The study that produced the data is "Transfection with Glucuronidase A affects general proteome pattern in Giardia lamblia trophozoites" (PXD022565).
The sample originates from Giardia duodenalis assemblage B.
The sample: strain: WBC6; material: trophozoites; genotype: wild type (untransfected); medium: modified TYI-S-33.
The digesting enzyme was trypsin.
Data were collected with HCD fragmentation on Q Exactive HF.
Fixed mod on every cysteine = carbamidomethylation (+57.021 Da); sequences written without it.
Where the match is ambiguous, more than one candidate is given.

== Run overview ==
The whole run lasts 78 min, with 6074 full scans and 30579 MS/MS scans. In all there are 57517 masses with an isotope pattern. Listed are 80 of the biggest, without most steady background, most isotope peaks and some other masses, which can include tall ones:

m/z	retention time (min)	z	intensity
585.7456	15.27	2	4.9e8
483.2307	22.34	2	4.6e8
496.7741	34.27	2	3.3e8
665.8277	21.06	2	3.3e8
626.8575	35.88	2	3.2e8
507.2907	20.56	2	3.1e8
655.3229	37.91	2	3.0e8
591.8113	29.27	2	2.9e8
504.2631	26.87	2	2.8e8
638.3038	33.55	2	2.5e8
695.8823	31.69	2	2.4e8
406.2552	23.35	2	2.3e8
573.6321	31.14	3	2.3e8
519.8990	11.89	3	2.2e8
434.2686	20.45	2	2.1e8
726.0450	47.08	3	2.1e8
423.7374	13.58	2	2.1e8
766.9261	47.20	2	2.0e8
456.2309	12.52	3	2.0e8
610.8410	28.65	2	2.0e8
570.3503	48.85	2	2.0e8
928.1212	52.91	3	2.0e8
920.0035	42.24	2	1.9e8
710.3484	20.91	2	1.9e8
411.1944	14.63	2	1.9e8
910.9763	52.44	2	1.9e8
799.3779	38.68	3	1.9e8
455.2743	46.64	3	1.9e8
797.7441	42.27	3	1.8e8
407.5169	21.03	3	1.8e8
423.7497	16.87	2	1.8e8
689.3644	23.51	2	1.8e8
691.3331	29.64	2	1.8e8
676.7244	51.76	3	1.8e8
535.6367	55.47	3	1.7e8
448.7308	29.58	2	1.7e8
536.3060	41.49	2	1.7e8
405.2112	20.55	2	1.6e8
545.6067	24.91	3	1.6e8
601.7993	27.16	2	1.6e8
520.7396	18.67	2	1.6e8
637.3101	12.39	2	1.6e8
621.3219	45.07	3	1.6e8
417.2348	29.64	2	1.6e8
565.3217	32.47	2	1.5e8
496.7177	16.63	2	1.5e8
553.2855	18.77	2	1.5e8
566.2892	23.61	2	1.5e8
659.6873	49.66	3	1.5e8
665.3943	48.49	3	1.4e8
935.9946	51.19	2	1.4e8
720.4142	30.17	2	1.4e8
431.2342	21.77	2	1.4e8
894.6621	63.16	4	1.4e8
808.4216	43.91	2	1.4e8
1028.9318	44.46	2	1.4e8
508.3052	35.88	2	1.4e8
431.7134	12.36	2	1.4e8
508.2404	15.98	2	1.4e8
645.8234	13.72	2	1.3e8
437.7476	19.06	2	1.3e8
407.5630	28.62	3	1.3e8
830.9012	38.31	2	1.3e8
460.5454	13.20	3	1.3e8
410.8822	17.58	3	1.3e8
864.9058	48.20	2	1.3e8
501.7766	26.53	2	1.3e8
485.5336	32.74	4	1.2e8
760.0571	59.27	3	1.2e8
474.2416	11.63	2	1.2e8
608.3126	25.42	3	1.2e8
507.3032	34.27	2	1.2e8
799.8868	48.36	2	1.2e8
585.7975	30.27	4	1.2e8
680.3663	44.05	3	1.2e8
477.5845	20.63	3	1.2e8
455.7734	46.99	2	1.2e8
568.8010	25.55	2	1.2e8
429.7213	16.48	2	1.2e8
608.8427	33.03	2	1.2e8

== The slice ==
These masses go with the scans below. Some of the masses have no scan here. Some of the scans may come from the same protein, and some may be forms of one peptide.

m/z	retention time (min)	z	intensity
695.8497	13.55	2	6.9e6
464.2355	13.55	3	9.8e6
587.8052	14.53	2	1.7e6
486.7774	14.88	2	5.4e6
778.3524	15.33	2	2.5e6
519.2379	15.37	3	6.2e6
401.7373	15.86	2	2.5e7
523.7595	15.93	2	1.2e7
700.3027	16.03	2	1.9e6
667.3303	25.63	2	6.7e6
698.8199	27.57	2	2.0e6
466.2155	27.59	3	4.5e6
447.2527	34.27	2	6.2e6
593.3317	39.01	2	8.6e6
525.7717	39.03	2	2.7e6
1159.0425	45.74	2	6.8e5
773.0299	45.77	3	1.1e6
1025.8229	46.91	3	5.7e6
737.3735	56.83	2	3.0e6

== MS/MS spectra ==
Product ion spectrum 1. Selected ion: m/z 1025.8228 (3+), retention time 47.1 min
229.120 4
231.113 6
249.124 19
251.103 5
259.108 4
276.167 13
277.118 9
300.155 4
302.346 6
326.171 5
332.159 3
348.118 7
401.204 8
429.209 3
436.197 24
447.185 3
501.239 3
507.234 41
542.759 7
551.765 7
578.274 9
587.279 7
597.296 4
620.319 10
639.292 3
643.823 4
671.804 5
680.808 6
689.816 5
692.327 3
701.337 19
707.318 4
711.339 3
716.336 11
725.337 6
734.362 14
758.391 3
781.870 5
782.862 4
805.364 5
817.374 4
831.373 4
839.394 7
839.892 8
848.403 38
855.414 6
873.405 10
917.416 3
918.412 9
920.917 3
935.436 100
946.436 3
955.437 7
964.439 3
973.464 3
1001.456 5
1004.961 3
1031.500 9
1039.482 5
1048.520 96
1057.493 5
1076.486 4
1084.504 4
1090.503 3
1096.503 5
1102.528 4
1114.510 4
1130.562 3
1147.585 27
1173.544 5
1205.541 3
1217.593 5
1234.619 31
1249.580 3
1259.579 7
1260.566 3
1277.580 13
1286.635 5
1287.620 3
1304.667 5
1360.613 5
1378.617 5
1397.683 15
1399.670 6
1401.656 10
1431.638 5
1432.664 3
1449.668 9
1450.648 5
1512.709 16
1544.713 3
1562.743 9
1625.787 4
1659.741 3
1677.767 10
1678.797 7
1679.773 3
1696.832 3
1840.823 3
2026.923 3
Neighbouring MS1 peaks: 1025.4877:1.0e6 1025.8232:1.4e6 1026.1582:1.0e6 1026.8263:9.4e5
Possible identities:
  EFPVERDPSGYTALDYSVISNNIACTR at M+1	99%
Annotated peaks:
935.44  y8
1048.52  y9
507.23  y4
848.40  y7
1234.62  y11
1147.59  y10
436.20  y3
249.12  a2
1512.71  y13
1397.68  y12
734.36  y6
276.17  y2
1277.58  b11
716.34  b13-18^2
620.32  y5
873.41  b7
1677.77  b15
918.41  y8-17
1031.50  y9-17
1562.74  b14
1449.67  b13
277.12  b2
839.89  b15^2+i
401.20  TALD internal
1259.58  b11-18
839.39  b15^2
955.44  b17-18^2
725.34  b13^2
680.81  b12-18^2
1399.67  y25^2
1217.59  y11-17
689.82  b12^2
326.17  PVE internal
1360.61  b12-18
1431.64  b13-18
781.87  b14^2
251.10  YS internal
1378.62  b12
1057.49  b9
1096.50  b10-18
1039.48  b9-18
831.37  y7-17
597.30  PVERD internal
1114.51  b10
259.11  b2-18
1625.79  y14
229.12  VE internal
300.16  ALD internal
917.42  y8-18
639.29  b11^2
920.92  b16^2
1260.57  b11-17
1840.82  b16
2026.92  b18
758.39  b6
1249.58  a11
1696.83  y15
964.44  b17^2
1130.56  y10-17
429.21  ISNN internal
1004.96  b18-18^2

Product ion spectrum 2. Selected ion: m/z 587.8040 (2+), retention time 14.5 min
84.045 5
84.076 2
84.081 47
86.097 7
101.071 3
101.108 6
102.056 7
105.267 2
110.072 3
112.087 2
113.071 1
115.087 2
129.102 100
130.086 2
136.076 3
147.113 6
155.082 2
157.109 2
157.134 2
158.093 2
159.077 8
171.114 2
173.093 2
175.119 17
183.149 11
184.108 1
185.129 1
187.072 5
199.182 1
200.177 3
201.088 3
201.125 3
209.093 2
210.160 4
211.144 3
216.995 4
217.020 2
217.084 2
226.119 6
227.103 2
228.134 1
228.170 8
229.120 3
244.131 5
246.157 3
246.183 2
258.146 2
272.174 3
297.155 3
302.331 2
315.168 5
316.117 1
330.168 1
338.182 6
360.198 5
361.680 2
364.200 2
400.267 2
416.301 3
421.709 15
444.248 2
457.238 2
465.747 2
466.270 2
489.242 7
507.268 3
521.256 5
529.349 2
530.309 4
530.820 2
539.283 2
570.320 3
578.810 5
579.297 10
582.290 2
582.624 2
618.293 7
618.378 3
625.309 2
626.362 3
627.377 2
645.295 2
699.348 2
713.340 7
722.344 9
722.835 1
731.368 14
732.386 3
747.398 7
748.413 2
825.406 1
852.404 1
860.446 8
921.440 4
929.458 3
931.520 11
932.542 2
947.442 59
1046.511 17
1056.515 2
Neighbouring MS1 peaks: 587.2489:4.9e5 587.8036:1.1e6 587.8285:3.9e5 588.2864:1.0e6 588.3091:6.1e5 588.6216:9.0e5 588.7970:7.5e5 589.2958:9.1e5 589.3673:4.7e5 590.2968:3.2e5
Possible identities:
  KVSELEEANR	98%
Annotated peaks:
947.44  y8
84.08  immonium K-17
175.12  y1
1046.51  y9
731.37  y6
579.30  p-17^2
228.17  b2
102.06  immonium E
86.10  immonium L/I
489.24  y4
101.11  a1
84.05  immonium E-18
360.20  y3
210.16  b2-18
211.14  b2-17
200.18  a2
112.09  immonium R-17
158.09  y1-17
157.11  y1-18
444.25  b4
330.17  SEL internal

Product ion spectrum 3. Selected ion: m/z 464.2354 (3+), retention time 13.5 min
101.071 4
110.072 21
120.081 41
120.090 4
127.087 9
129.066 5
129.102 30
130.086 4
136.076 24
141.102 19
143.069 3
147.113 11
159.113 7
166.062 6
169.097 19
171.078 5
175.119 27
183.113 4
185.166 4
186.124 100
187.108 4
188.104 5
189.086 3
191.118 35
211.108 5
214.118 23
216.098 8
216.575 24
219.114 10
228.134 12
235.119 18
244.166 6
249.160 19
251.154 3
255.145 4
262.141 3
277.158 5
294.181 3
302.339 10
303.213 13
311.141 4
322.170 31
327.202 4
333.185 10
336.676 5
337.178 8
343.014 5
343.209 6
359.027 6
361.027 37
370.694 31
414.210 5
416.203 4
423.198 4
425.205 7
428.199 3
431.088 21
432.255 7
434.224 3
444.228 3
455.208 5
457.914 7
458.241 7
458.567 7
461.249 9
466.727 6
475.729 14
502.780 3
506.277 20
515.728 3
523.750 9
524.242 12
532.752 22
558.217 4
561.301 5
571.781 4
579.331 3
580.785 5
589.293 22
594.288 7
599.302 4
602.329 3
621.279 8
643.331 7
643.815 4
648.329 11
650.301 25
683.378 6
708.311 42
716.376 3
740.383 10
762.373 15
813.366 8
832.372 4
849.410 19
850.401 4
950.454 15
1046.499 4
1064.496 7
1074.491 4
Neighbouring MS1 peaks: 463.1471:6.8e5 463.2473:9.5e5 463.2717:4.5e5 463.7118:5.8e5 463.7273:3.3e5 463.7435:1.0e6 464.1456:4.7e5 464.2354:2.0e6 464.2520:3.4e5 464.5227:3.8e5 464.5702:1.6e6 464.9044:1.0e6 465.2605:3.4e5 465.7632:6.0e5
Possible identities:
  NVINTSNSEEKR	99%
Annotated peaks:
186.12  a2
175.12  y1
214.12  b2
589.29  y10^2
532.75  y9^2
849.41  y7
950.45  y8
762.37  y6
475.73  y8^2
303.21  y2
524.24  y9-17^2
648.33  y5
523.75  y9-18^2
813.37  b8-17
425.21  y7^2
1064.50  y9
432.26  y3
466.73  y8-18^2
580.79  y10-17^2
561.30  y4
416.20  y7-18^2
832.37  y7-17
327.20  b3

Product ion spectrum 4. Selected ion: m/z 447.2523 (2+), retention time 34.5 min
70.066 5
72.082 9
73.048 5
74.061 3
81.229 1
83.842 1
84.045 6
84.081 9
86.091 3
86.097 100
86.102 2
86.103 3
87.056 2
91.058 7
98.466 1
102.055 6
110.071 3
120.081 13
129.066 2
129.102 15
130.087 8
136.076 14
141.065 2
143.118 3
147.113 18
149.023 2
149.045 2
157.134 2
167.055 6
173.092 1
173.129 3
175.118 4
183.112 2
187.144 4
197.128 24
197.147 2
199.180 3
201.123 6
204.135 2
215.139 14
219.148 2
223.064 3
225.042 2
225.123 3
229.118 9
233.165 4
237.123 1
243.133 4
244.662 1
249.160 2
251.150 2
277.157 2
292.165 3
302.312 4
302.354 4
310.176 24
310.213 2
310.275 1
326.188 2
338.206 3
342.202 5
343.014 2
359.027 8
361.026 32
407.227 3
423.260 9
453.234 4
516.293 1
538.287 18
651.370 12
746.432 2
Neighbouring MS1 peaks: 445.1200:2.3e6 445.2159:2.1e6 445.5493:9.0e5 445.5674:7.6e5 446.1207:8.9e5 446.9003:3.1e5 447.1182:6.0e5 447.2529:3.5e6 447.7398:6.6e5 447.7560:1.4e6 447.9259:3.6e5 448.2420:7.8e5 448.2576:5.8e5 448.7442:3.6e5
Possible identities:
  ELLDIYK	99%
Annotated peaks:
86.10  immonium L/I
310.18  y2
538.29  y4
147.11  y1
129.10  y1-18
136.08  immonium Y
215.14  a2
651.37  y5
229.12  LD internal
84.08  immonium K-17
423.26  y3
130.09  y1-17
201.12  LD-28 internal
84.05  immonium E-18
102.06  a1
342.20  LLD internal
453.23  b4-18
243.13  b2
225.12  b2-18
292.17  y2-18
338.21  b3-18
249.16  IY-28 internal
326.19  y5^2
277.16  IY internal

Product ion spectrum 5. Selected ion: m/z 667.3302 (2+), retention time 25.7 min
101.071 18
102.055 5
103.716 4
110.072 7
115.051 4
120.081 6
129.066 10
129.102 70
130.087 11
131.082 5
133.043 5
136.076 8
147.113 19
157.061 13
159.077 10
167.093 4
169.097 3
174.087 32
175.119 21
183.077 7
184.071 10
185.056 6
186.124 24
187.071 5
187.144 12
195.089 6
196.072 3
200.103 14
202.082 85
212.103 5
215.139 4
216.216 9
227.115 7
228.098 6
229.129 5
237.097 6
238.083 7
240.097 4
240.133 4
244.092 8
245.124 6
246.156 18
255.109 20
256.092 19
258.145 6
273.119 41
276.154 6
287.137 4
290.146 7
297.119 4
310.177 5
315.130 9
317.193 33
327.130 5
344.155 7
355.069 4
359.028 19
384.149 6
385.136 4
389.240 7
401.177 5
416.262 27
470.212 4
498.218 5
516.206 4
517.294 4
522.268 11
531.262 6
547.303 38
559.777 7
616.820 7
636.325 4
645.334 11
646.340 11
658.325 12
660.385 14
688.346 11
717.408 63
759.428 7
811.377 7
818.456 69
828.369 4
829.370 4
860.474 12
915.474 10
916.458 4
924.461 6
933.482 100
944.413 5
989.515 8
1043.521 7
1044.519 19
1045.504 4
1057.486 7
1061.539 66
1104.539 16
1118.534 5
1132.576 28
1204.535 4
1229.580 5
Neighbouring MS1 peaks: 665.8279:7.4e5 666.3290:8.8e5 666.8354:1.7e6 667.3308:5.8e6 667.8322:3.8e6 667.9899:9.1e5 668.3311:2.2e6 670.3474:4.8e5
Possible identities:
  NSAQDTGLMVAAR	99%
Annotated peaks:
933.48  y9
202.08  b2
818.46  y8
1061.54  y10
717.41  y7
273.12  b3
547.30  y5
317.19  y3
174.09  a2
1132.58  y11
416.26  y4
175.12  y1
255.11  b3-18
256.09  b3-17
1044.52  y10-17
246.16  y2
101.07  immonium Q
200.10  AQ internal
660.39  y6
658.33  p-18^2
522.27  y10-18^2
159.08  SA internal
184.07  b2-18
915.47  y9-18
315.13  AQD internal
244.09  QD internal
1043.52  y10-18
185.06  b2-17
384.15  b4-17
245.12  a3
401.18  b4
131.08  SA-28 internal
229.13  y2-17
916.46  y9-17
516.21  b5
287.14  SAQ internal

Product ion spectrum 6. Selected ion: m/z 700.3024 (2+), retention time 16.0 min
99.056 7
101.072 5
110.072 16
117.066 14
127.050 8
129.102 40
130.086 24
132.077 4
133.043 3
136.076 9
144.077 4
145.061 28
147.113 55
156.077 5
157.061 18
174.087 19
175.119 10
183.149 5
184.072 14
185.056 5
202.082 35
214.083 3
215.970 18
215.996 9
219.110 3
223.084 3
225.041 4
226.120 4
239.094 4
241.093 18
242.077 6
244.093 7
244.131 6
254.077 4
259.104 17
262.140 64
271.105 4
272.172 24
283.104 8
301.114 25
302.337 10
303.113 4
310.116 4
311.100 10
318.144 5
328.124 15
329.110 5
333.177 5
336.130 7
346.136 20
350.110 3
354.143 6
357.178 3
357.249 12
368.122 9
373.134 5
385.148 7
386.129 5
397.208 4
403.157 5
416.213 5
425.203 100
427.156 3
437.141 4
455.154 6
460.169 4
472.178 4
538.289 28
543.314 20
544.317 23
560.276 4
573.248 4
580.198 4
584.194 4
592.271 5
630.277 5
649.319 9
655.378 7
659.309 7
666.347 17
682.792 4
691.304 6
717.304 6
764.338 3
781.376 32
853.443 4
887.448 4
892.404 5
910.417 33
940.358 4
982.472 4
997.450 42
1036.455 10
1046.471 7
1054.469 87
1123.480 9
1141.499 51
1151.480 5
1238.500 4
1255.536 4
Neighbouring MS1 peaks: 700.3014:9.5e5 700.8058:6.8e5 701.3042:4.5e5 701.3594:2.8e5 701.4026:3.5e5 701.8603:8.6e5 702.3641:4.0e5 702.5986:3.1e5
Possible identities:
  GSNSGSEDQIYDK	99%
Annotated peaks:
425.20  y3
1054.47  y9
262.14  y2
147.11  y1
1141.50  y10
997.45  y8
129.10  y1-18
202.08  SN internal
910.42  y7
781.38  y6
145.06  b2
538.29  y4
130.09  y1-17
346.14  b4
174.09  SN-28 internal
241.09  b3-18
666.35  y5
259.10  b3
328.12  b4-18
117.07  a2
184.07  SN-18 internal
1036.46  y9-18
649.32  y5-17
1123.48  y10-18
136.08  immonium Y
127.05  b2-18
244.09  DQ internal
385.15  b5-18
244.13  y2-18
242.08  b3-17
691.30  p-18^2
318.14  a4
892.40  y7-18
373.13  EDQ internal
386.13  b5-17
403.16  b5
329.11  b4-17
101.07  immonium Q
1255.54  y11
472.18  b6-18
460.17  SEDQ internal
357.18  DQI internal

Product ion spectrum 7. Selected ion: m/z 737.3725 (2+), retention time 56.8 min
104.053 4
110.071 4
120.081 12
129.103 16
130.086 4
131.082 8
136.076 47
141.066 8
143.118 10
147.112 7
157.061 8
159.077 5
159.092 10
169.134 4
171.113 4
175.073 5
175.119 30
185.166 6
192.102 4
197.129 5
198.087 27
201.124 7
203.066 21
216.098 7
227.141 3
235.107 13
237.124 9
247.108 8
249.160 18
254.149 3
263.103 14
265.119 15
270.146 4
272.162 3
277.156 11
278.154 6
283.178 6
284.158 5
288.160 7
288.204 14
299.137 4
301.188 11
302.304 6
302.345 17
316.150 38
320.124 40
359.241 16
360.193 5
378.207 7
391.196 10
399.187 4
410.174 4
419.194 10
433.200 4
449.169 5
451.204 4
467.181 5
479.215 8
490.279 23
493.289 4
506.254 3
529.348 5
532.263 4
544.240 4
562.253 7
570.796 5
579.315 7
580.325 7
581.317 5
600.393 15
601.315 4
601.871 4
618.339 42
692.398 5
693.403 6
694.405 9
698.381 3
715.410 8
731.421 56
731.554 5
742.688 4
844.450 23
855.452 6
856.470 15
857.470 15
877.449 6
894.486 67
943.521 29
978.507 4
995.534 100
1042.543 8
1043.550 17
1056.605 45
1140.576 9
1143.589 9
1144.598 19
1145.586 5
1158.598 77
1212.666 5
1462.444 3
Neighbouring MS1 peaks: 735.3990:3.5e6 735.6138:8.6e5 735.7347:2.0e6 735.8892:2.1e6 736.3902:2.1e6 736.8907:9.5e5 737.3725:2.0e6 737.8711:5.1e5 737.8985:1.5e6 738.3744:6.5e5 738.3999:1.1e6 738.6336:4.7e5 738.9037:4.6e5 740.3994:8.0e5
Possible identities:
  SDIYTYLQMALR	99%
Annotated peaks:
995.53  y8
1158.60  y9
894.49  y7
731.42  y6
136.08  immonium Y
618.34  y5
316.15  b3
175.12  y1
490.28  y4
203.07  b2
249.16  IY-28 internal
359.24  y3
265.12  YT internal
288.20  y2
277.16  IY internal
237.12  YT-28 internal
479.22  b4
247.11  YT-18 internal
562.25  b5-18
175.07  a2
570.80  y9-18^2
601.32  y5-17
104.05  immonium M
978.51  y8-17
Looks chimeric with: DFGVLVEDAGIALR (2+, m/z 737.90): b2 263.10, b3 320.12, b4 419.19, y5 529.35, y7 715.41, y8 844.45, y9 943.52, y10 1056.61

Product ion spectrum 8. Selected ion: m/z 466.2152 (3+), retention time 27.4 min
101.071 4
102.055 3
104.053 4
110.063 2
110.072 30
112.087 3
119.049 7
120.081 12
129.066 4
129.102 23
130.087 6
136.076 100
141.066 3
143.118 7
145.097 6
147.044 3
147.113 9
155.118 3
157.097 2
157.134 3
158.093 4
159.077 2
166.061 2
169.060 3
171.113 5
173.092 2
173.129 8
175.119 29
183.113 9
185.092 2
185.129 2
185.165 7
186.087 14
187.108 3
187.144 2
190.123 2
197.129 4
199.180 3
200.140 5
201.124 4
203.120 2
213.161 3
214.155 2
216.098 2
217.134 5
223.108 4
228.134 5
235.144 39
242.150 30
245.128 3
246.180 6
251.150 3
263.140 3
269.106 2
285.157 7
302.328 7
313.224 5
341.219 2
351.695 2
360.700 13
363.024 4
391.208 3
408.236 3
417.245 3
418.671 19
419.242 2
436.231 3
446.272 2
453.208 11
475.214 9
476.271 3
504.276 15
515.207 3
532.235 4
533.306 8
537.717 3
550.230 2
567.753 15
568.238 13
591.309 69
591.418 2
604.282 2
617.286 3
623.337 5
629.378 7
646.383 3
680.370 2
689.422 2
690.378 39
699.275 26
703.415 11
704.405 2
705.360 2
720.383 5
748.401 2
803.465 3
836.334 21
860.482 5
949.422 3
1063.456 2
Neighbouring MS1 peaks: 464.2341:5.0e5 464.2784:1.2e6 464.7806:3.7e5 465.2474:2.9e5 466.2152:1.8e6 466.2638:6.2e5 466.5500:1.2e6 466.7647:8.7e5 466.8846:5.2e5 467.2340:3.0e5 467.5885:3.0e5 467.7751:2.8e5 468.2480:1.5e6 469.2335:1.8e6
Possible identities:
  YVANLHMDYDR	99%
Annotated peaks:
136.08  immonium Y
235.14  a2
110.07  immonium H
175.12  y1
699.28  y5
836.33  y6
418.67  y6^2
567.75  y9^2
186.09  AN internal
568.24  y4
453.21  y3
475.21  y7^2
143.12  VA-28 internal
285.16  VAN internal
228.13  NL internal
200.14  NL-28 internal
171.11  VA internal
104.05  immonium M
532.24  y8^2
158.09  y1-17
251.15  LH internal
245.13  b2-18
949.42  y7
436.23  ANLH internal
617.29  y10^2
263.14  b2
112.09  immonium R-17
269.11  HM internal
550.23  y4-18
1063.46  y8
Looks chimeric with: AGLVSSLER (2+, m/z 466.26): b2 129.07, b3 242.15, b4 341.22, y3 417.25, y4 504.28, y5 591.31, y6 690.38, y7 803.47, y8 860.48

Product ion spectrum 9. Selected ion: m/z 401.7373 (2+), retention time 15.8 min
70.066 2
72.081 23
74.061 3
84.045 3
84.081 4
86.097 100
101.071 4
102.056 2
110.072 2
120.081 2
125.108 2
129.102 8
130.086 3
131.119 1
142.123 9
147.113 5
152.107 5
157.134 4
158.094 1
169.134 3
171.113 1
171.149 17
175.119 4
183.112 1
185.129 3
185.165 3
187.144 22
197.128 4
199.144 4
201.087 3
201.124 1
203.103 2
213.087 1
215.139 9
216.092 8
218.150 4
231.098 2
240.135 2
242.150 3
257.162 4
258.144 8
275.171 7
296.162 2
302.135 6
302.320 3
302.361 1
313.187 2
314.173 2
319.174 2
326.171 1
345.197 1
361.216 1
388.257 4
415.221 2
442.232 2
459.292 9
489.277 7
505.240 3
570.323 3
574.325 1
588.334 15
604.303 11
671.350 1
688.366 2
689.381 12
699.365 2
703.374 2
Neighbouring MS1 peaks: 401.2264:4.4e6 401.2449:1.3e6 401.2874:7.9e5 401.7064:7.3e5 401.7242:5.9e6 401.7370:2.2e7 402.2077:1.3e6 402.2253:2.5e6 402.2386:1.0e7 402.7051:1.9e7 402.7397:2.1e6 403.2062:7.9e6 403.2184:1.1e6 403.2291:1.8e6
Possible identities:
  LTEALQK	99%
Annotated peaks:
86.10  immonium L/I
187.14  a2
588.33  y5
689.38  y6
459.29  y4
215.14  b2
258.14  y2-17
129.10  y1-18
275.17  y2
302.14  TEA internal
147.11  y1
257.16  y2-18
197.13  b2-18
101.07  immonium Q
84.08  immonium K-17
388.26  y3
157.13  AL-28 internal
570.32  y5-18
130.09  y1-17
242.15  LQ internal
84.05  immonium E-18
201.09  EA internal
74.06  immonium T
185.13  AL internal
231.10  TE internal
415.22  b4
102.06  immonium E
203.10  TE-28 internal
313.19  ALQ internal
442.23  EALQ internal
326.17  b3-18
213.09  TE-18 internal
345.20  y6^2
Looks chimeric with: VVDGIGSR (2+, m/z 401.72): y1 175.12, b2 199.14, b3 314.17, y3 319.17, y5 489.28, y6 604.30, y7 703.37

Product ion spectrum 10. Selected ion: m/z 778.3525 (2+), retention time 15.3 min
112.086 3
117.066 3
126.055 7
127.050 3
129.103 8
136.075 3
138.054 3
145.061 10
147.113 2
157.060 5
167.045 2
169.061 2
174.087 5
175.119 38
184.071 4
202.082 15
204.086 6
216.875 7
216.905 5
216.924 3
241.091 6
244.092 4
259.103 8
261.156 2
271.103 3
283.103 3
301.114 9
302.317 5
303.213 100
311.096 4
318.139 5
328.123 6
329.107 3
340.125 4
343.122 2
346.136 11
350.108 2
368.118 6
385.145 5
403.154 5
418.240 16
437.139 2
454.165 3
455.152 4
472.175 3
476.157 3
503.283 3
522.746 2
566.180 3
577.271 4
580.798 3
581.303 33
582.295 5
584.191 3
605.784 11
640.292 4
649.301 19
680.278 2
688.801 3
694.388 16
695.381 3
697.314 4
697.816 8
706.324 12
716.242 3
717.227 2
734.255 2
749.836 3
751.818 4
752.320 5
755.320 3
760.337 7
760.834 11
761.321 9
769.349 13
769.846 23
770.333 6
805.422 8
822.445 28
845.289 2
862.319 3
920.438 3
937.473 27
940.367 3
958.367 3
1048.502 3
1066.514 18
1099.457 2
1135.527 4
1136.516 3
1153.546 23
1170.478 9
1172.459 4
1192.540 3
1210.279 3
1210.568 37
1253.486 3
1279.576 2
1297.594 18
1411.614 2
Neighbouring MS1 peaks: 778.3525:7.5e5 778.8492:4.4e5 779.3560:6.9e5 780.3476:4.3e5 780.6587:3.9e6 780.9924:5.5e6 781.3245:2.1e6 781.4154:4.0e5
Against scan 6, the neutral mass is about 156.10 Da heavier. Shared peaks include that scan's b2, b3, b4 and b5. Shifted by that mass: scan 6's y1 to 303.21 (y2 here), y2 to 418.24 (y3 here), y3 to 581.30 (y4 here), y4 to 694.39 (y5 here), y5 to 822.45 (y6 here).
Possible identities:
  GSNSGSEDQIYDKR	99%
Annotated peaks:
303.21  y2
175.12  y1
1210.57  y10
581.30  y4
822.45  y6
937.47  y7
1153.55  y9
769.85  p-17^2
649.30  y11^2
1066.51  y8
1297.59  y11
418.24  y3
694.39  y5
202.08  SN internal
769.35  p-18^2
706.32  y12^2
346.14  b4
605.78  y10^2
145.06  b2
805.42  y6-17
259.10  b3
697.82  y12-17^2
241.09  b3-18
328.12  b4-18
385.15  b5-18
403.15  b5
318.14  a4
174.09  SN-28 internal
640.29  y11-18^2
244.09  DQ internal
184.07  SN-18 internal
577.27  y9^2
697.31  y12-18^2
1135.53  y9-18
958.37  b10-17
136.08  immonium Y
329.11  b4-17
749.84  y13^2
472.18  b6-18
920.44  y7-17
1253.49  b12
112.09  immonium R-17
862.32  b9
716.24  b8-18
1048.50  y8-18
127.05  b2-18
1136.52  y9-17
117.07  a2
845.29  b9-17
1279.58  y11-18
734.26  b8
717.23  b8-17

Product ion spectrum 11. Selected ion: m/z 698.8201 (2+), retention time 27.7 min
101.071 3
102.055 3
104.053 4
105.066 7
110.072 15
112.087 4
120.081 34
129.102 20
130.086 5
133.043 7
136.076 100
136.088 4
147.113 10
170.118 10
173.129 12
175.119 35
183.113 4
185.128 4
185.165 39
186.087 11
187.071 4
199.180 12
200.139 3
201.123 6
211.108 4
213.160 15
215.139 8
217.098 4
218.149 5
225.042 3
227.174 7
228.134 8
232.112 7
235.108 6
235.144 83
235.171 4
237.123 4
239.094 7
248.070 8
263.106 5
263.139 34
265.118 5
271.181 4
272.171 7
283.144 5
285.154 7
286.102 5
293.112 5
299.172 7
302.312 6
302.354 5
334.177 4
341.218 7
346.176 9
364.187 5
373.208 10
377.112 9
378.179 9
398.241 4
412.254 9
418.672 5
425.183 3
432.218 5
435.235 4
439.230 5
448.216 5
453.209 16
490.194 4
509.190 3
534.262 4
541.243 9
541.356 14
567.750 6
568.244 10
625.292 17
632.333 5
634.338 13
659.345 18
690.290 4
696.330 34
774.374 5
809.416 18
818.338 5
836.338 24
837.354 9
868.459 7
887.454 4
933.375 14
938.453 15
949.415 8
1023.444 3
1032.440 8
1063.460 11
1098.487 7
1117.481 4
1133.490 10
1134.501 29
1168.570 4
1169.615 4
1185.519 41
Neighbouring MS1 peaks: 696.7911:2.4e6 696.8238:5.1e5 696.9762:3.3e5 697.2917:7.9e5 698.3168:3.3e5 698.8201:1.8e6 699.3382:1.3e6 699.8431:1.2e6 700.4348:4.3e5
Same neutral mass as scan 8, in a different charge state and at about the same time. Recurring here: scan 8's y1, y3, y4, y6, y6^2, y7, y8 and y9^2.
Possible identities:
  YVANLHMDYDR	99%
Annotated peaks:
136.08  immonium Y
235.14  a2
175.12  y1
263.14  b2
1134.50  y9
836.34  y6
453.21  y3
110.07  immonium H
1063.46  y8
568.24  y4
949.42  y7
285.15  VAN internal
299.17  ANL internal
567.75  y9^2
448.22  b4
418.67  y6^2
398.24  VANL internal
334.18  b3
1117.48  y9-17
104.05  immonium M
112.09  immonium R-17
Looks chimeric with: LVSCEIAGETYR (2+, m/z 699.34): b2 213.16, y3 439.23, y5 625.29, y6 696.33, y7 809.42, y8 938.45, y9 1098.49, y10 1185.52

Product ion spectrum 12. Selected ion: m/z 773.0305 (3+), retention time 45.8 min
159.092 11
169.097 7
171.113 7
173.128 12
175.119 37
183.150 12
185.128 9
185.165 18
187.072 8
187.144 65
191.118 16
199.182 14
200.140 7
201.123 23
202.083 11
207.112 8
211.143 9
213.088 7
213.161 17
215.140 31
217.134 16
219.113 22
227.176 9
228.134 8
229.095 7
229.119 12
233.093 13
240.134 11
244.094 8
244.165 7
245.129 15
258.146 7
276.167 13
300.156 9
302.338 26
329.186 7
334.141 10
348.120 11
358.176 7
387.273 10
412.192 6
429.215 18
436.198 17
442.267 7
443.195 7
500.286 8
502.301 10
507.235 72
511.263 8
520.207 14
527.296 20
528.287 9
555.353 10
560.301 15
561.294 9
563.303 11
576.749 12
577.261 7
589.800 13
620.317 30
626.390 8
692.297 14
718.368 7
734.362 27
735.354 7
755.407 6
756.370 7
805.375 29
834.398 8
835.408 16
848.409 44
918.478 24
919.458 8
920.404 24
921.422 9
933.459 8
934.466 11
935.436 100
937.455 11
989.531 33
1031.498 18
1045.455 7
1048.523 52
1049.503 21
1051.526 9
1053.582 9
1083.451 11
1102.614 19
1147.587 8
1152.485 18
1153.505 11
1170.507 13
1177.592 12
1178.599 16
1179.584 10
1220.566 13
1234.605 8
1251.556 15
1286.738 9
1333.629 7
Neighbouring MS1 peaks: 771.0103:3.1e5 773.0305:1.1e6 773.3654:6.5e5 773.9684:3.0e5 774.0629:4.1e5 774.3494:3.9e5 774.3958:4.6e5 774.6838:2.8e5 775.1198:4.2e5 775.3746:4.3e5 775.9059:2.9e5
Possible identities:
  DPSGYTALDYSVISNNIACTR	99%
Annotated peaks:
935.44  y8
507.24  y4
1048.52  y9
848.41  y7
175.12  y1
620.32  y5
805.38  b8
734.36  y6
920.40  b9
1031.50  y9-17
1152.49  b11-18
436.20  y3
1251.56  b12-18
692.30  b7
520.21  b5
1170.51  b11
276.17  y2
1083.45  b10
300.16  ALD internal
1147.59  y10
1234.61  y11
213.09  b2
577.26  PSGYTA internal

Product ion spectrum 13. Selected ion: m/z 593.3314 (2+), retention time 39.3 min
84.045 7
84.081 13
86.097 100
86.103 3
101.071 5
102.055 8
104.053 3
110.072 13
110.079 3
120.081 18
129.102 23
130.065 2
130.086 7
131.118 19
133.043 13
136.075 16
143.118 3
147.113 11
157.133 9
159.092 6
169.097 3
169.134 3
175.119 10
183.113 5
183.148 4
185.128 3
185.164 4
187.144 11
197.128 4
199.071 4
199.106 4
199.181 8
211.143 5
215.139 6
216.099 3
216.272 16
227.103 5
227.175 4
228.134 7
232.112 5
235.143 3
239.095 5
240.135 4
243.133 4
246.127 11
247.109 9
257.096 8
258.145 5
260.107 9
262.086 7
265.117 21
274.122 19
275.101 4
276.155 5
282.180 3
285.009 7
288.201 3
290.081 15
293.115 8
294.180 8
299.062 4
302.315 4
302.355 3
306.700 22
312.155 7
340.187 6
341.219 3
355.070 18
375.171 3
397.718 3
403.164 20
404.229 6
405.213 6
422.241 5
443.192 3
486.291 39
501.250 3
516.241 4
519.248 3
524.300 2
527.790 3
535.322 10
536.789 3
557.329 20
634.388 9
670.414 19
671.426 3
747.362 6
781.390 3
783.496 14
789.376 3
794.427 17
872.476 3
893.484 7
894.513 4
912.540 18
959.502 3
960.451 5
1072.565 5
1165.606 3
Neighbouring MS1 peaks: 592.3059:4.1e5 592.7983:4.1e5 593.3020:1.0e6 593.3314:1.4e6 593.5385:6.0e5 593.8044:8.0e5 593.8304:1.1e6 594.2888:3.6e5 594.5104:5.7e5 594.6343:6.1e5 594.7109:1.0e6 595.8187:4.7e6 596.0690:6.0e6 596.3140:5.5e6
Possible identities:
  ICEILAPLEK	99%
Annotated peaks:
86.10  immonium L/I
486.29  y4
129.10  y1-18
403.16  b3
557.33  y5
274.12  b2
670.41  y6
912.54  y8
783.50  y7
133.04  immonium C(cam)
84.08  immonium K-17
246.13  a2
147.11  y1
102.06  immonium E
84.05  immonium E-18
130.09  y1-17
340.19  PLE internal
276.16  y2
1072.57  y9
258.15  y2-18
536.79  y9^2
282.18  LAP internal
375.17  a3

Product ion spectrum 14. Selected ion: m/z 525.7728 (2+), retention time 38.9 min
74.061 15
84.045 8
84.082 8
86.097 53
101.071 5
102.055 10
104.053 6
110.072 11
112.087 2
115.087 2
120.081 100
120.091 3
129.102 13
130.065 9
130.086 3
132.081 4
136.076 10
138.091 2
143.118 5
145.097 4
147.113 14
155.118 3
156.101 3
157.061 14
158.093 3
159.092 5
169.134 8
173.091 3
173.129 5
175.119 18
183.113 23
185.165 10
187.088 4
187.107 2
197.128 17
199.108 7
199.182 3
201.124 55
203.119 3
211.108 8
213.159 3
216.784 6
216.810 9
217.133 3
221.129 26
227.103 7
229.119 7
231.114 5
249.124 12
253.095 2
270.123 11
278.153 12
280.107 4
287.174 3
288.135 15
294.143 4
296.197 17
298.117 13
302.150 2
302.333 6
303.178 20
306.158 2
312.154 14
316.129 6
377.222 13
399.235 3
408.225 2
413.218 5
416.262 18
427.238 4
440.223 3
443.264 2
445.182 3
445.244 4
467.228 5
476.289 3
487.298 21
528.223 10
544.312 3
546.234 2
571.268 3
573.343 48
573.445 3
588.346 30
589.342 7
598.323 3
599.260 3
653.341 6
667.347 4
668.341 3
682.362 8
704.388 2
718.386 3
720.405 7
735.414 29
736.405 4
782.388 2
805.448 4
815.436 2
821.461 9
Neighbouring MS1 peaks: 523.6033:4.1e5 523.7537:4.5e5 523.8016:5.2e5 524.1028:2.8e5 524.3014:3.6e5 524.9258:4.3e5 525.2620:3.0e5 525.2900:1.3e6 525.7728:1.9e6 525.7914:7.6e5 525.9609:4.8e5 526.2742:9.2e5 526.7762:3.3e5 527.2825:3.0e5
Possible identities:
  EWFTAIGAR	99%
Annotated peaks:
120.08  immonium F
86.10  immonium L/I
588.35  y6
735.41  y7
487.30  y5
303.18  y3
175.12  y1
416.26  y4
74.06  immonium T
288.14  a2
298.12  b2-18
102.06  a1
84.05  immonium E-18
316.13  b2
159.09  immonium W
718.39  y7-17
399.24  y4-17
158.09  y1-17
445.18  b3-18
546.23  b4-18
112.09  immonium R-17
Looks chimeric with: EVTFPVVMK (2+, m/z 525.29): y1 147.11, b2 229.12, y2 278.15, y3 377.22, y4 476.29, y5 573.34, y7 821.46

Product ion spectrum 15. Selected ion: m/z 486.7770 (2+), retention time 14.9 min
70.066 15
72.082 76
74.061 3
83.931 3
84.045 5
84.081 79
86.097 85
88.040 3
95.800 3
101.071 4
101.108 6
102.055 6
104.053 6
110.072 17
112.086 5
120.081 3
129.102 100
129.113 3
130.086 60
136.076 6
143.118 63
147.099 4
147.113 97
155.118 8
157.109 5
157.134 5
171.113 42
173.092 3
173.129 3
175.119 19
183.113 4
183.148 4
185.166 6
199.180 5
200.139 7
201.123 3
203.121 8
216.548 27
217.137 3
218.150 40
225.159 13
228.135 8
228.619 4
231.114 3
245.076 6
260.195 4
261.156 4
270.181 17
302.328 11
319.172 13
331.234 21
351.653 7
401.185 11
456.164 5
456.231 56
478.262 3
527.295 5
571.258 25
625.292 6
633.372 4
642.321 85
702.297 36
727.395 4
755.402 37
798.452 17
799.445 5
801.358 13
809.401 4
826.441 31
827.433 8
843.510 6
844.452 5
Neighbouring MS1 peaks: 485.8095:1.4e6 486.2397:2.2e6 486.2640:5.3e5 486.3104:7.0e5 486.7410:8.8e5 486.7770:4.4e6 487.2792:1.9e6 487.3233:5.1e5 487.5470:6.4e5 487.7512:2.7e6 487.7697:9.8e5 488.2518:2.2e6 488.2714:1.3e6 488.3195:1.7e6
Possible identities:
  RLQEDLAK	95%
Annotated peaks:
129.10  y1-18
147.11  y1
86.10  immonium L/I
642.32  b5
84.08  immonium K-17
130.09  y1-17
218.15  y2
755.40  b6
826.44  b7
331.23  y3
798.45  a7
200.14  y2-18
102.06  immonium E
625.29  b5-17
101.11  immonium K
112.09  immonium R-17
84.05  immonium E-18
527.30  b4
101.07  immonium Q
88.04  immonium D
201.12  y2-17
478.26  p-17^2
129.11  a1

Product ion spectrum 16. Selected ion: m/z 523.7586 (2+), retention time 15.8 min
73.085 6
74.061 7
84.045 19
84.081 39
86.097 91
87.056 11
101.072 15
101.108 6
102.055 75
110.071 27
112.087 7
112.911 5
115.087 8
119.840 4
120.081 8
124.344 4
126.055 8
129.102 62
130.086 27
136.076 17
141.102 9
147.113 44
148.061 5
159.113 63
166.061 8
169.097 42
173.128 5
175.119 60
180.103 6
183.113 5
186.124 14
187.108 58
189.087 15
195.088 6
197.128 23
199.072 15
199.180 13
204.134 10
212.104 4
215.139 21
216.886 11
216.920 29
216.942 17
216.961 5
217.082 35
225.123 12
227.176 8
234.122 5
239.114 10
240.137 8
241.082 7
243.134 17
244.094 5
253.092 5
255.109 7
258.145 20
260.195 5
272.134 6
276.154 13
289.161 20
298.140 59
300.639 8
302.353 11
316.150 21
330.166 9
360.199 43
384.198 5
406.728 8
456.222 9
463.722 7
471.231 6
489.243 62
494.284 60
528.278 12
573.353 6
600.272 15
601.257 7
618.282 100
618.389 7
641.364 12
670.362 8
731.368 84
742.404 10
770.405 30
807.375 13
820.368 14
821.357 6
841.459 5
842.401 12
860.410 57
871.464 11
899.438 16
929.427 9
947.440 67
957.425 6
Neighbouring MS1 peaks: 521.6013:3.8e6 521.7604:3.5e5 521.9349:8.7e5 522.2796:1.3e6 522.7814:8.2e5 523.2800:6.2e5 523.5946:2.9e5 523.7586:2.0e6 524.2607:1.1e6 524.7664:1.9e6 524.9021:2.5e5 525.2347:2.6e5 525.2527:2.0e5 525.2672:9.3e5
Compared with scan 2, this peptide measures about 128.09 Da lighter. Recurring here: that scan's y1, y3, y4, y6 and y8. Shifted by that mass: that scan's b4 to 316.15 (b3 here).
Possible identities:
  VSELEEANR	99%
Annotated peaks:
618.28  y5
86.10  immonium L/I
731.37  y6
102.06  immonium E
947.44  y8
159.11  a2
489.24  y4
175.12  y1
298.14  b3-18
187.11  b2
860.41  y7
360.20  y3
169.10  b2-18
217.08  SE internal
215.14  EL-28 internal
316.15  b3
289.16  y2
84.05  immonium E-18
243.13  EL internal
189.09  SE-28 internal
199.07  SE-18 internal
600.27  y5-18
225.12  EL-18 internal
842.40  y7-18
87.06  immonium N
330.17  SEL internal
929.43  y8-18
300.64  y5-18^2
112.09  immonium R-17
601.26  y5-17
272.13  y2-17
471.23  y4-18

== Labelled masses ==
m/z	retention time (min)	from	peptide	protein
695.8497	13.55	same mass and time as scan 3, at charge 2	NVINTSNSEEKR	Protein 21.1 (A0A132NT97)
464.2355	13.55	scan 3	NVINTSNSEEKR	Protein 21.1 (A0A132NT97)
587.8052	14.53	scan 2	KVSELEEANR	Protein 21.1 (A0A132NT97)
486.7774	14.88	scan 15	RLQEDLAK	Protein 21.1 (A0A132NT97)
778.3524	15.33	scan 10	GSNSGSEDQIYDKR	Protein 21.1 (A0A132NT97)
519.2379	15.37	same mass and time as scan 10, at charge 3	GSNSGSEDQIYDKR	Protein 21.1 (A0A132NT97)
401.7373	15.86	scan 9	LTEALQK	Protein 21.1 (A0A132NT97)
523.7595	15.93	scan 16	VSELEEANR	Protein 21.1 (A0A132NT97)
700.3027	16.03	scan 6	GSNSGSEDQIYDK	Protein 21.1 (A0A132NT97)
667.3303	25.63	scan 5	NSAQDTGLMVAAR	Protein 21.1 (A0A132NT97)
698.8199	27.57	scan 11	YVANLHMDYDR	Protein 21.1 (A0A132NT97)
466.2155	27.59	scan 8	YVANLHMDYDR	Protein 21.1 (A0A132NT97)
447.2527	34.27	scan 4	ELLDIYK	Protein 21.1 (A0A132NT97)
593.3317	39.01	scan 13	ICEILAPLEK	Protein 21.1 (A0A132NT97)
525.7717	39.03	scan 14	EWFTAIGAR	Protein 21.1 (A0A132NT97)
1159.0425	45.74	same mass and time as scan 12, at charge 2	DPSGYTALDYSVISNNIACTR	Protein 21.1 (A0A132NT97)
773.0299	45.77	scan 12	DPSGYTALDYSVISNNIACTR	Protein 21.1 (A0A132NT97)
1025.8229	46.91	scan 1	EFPVERDPSGYTALDYSVISNNIACTR at M+1	Protein 21.1 (A0A132NT97)
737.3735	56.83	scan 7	SDIYTYLQMALR	Protein 21.1 (A0A132NT97)

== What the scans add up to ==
- Scans 1, 2, 3, 4, 5, 6, 7, 8, 9, 10, 11, 12, 13, 14, 15 and 16: 15 peptides of Protein 21.1 (QR46_2722, A0A132NT97). These scans cover residues 8-16, 23-29, 33-45, 82-91, 120-146, 172-183, 369-379, 469-475, 496-509, 563-570, 652-661 and 716-727 of its 1075 residues.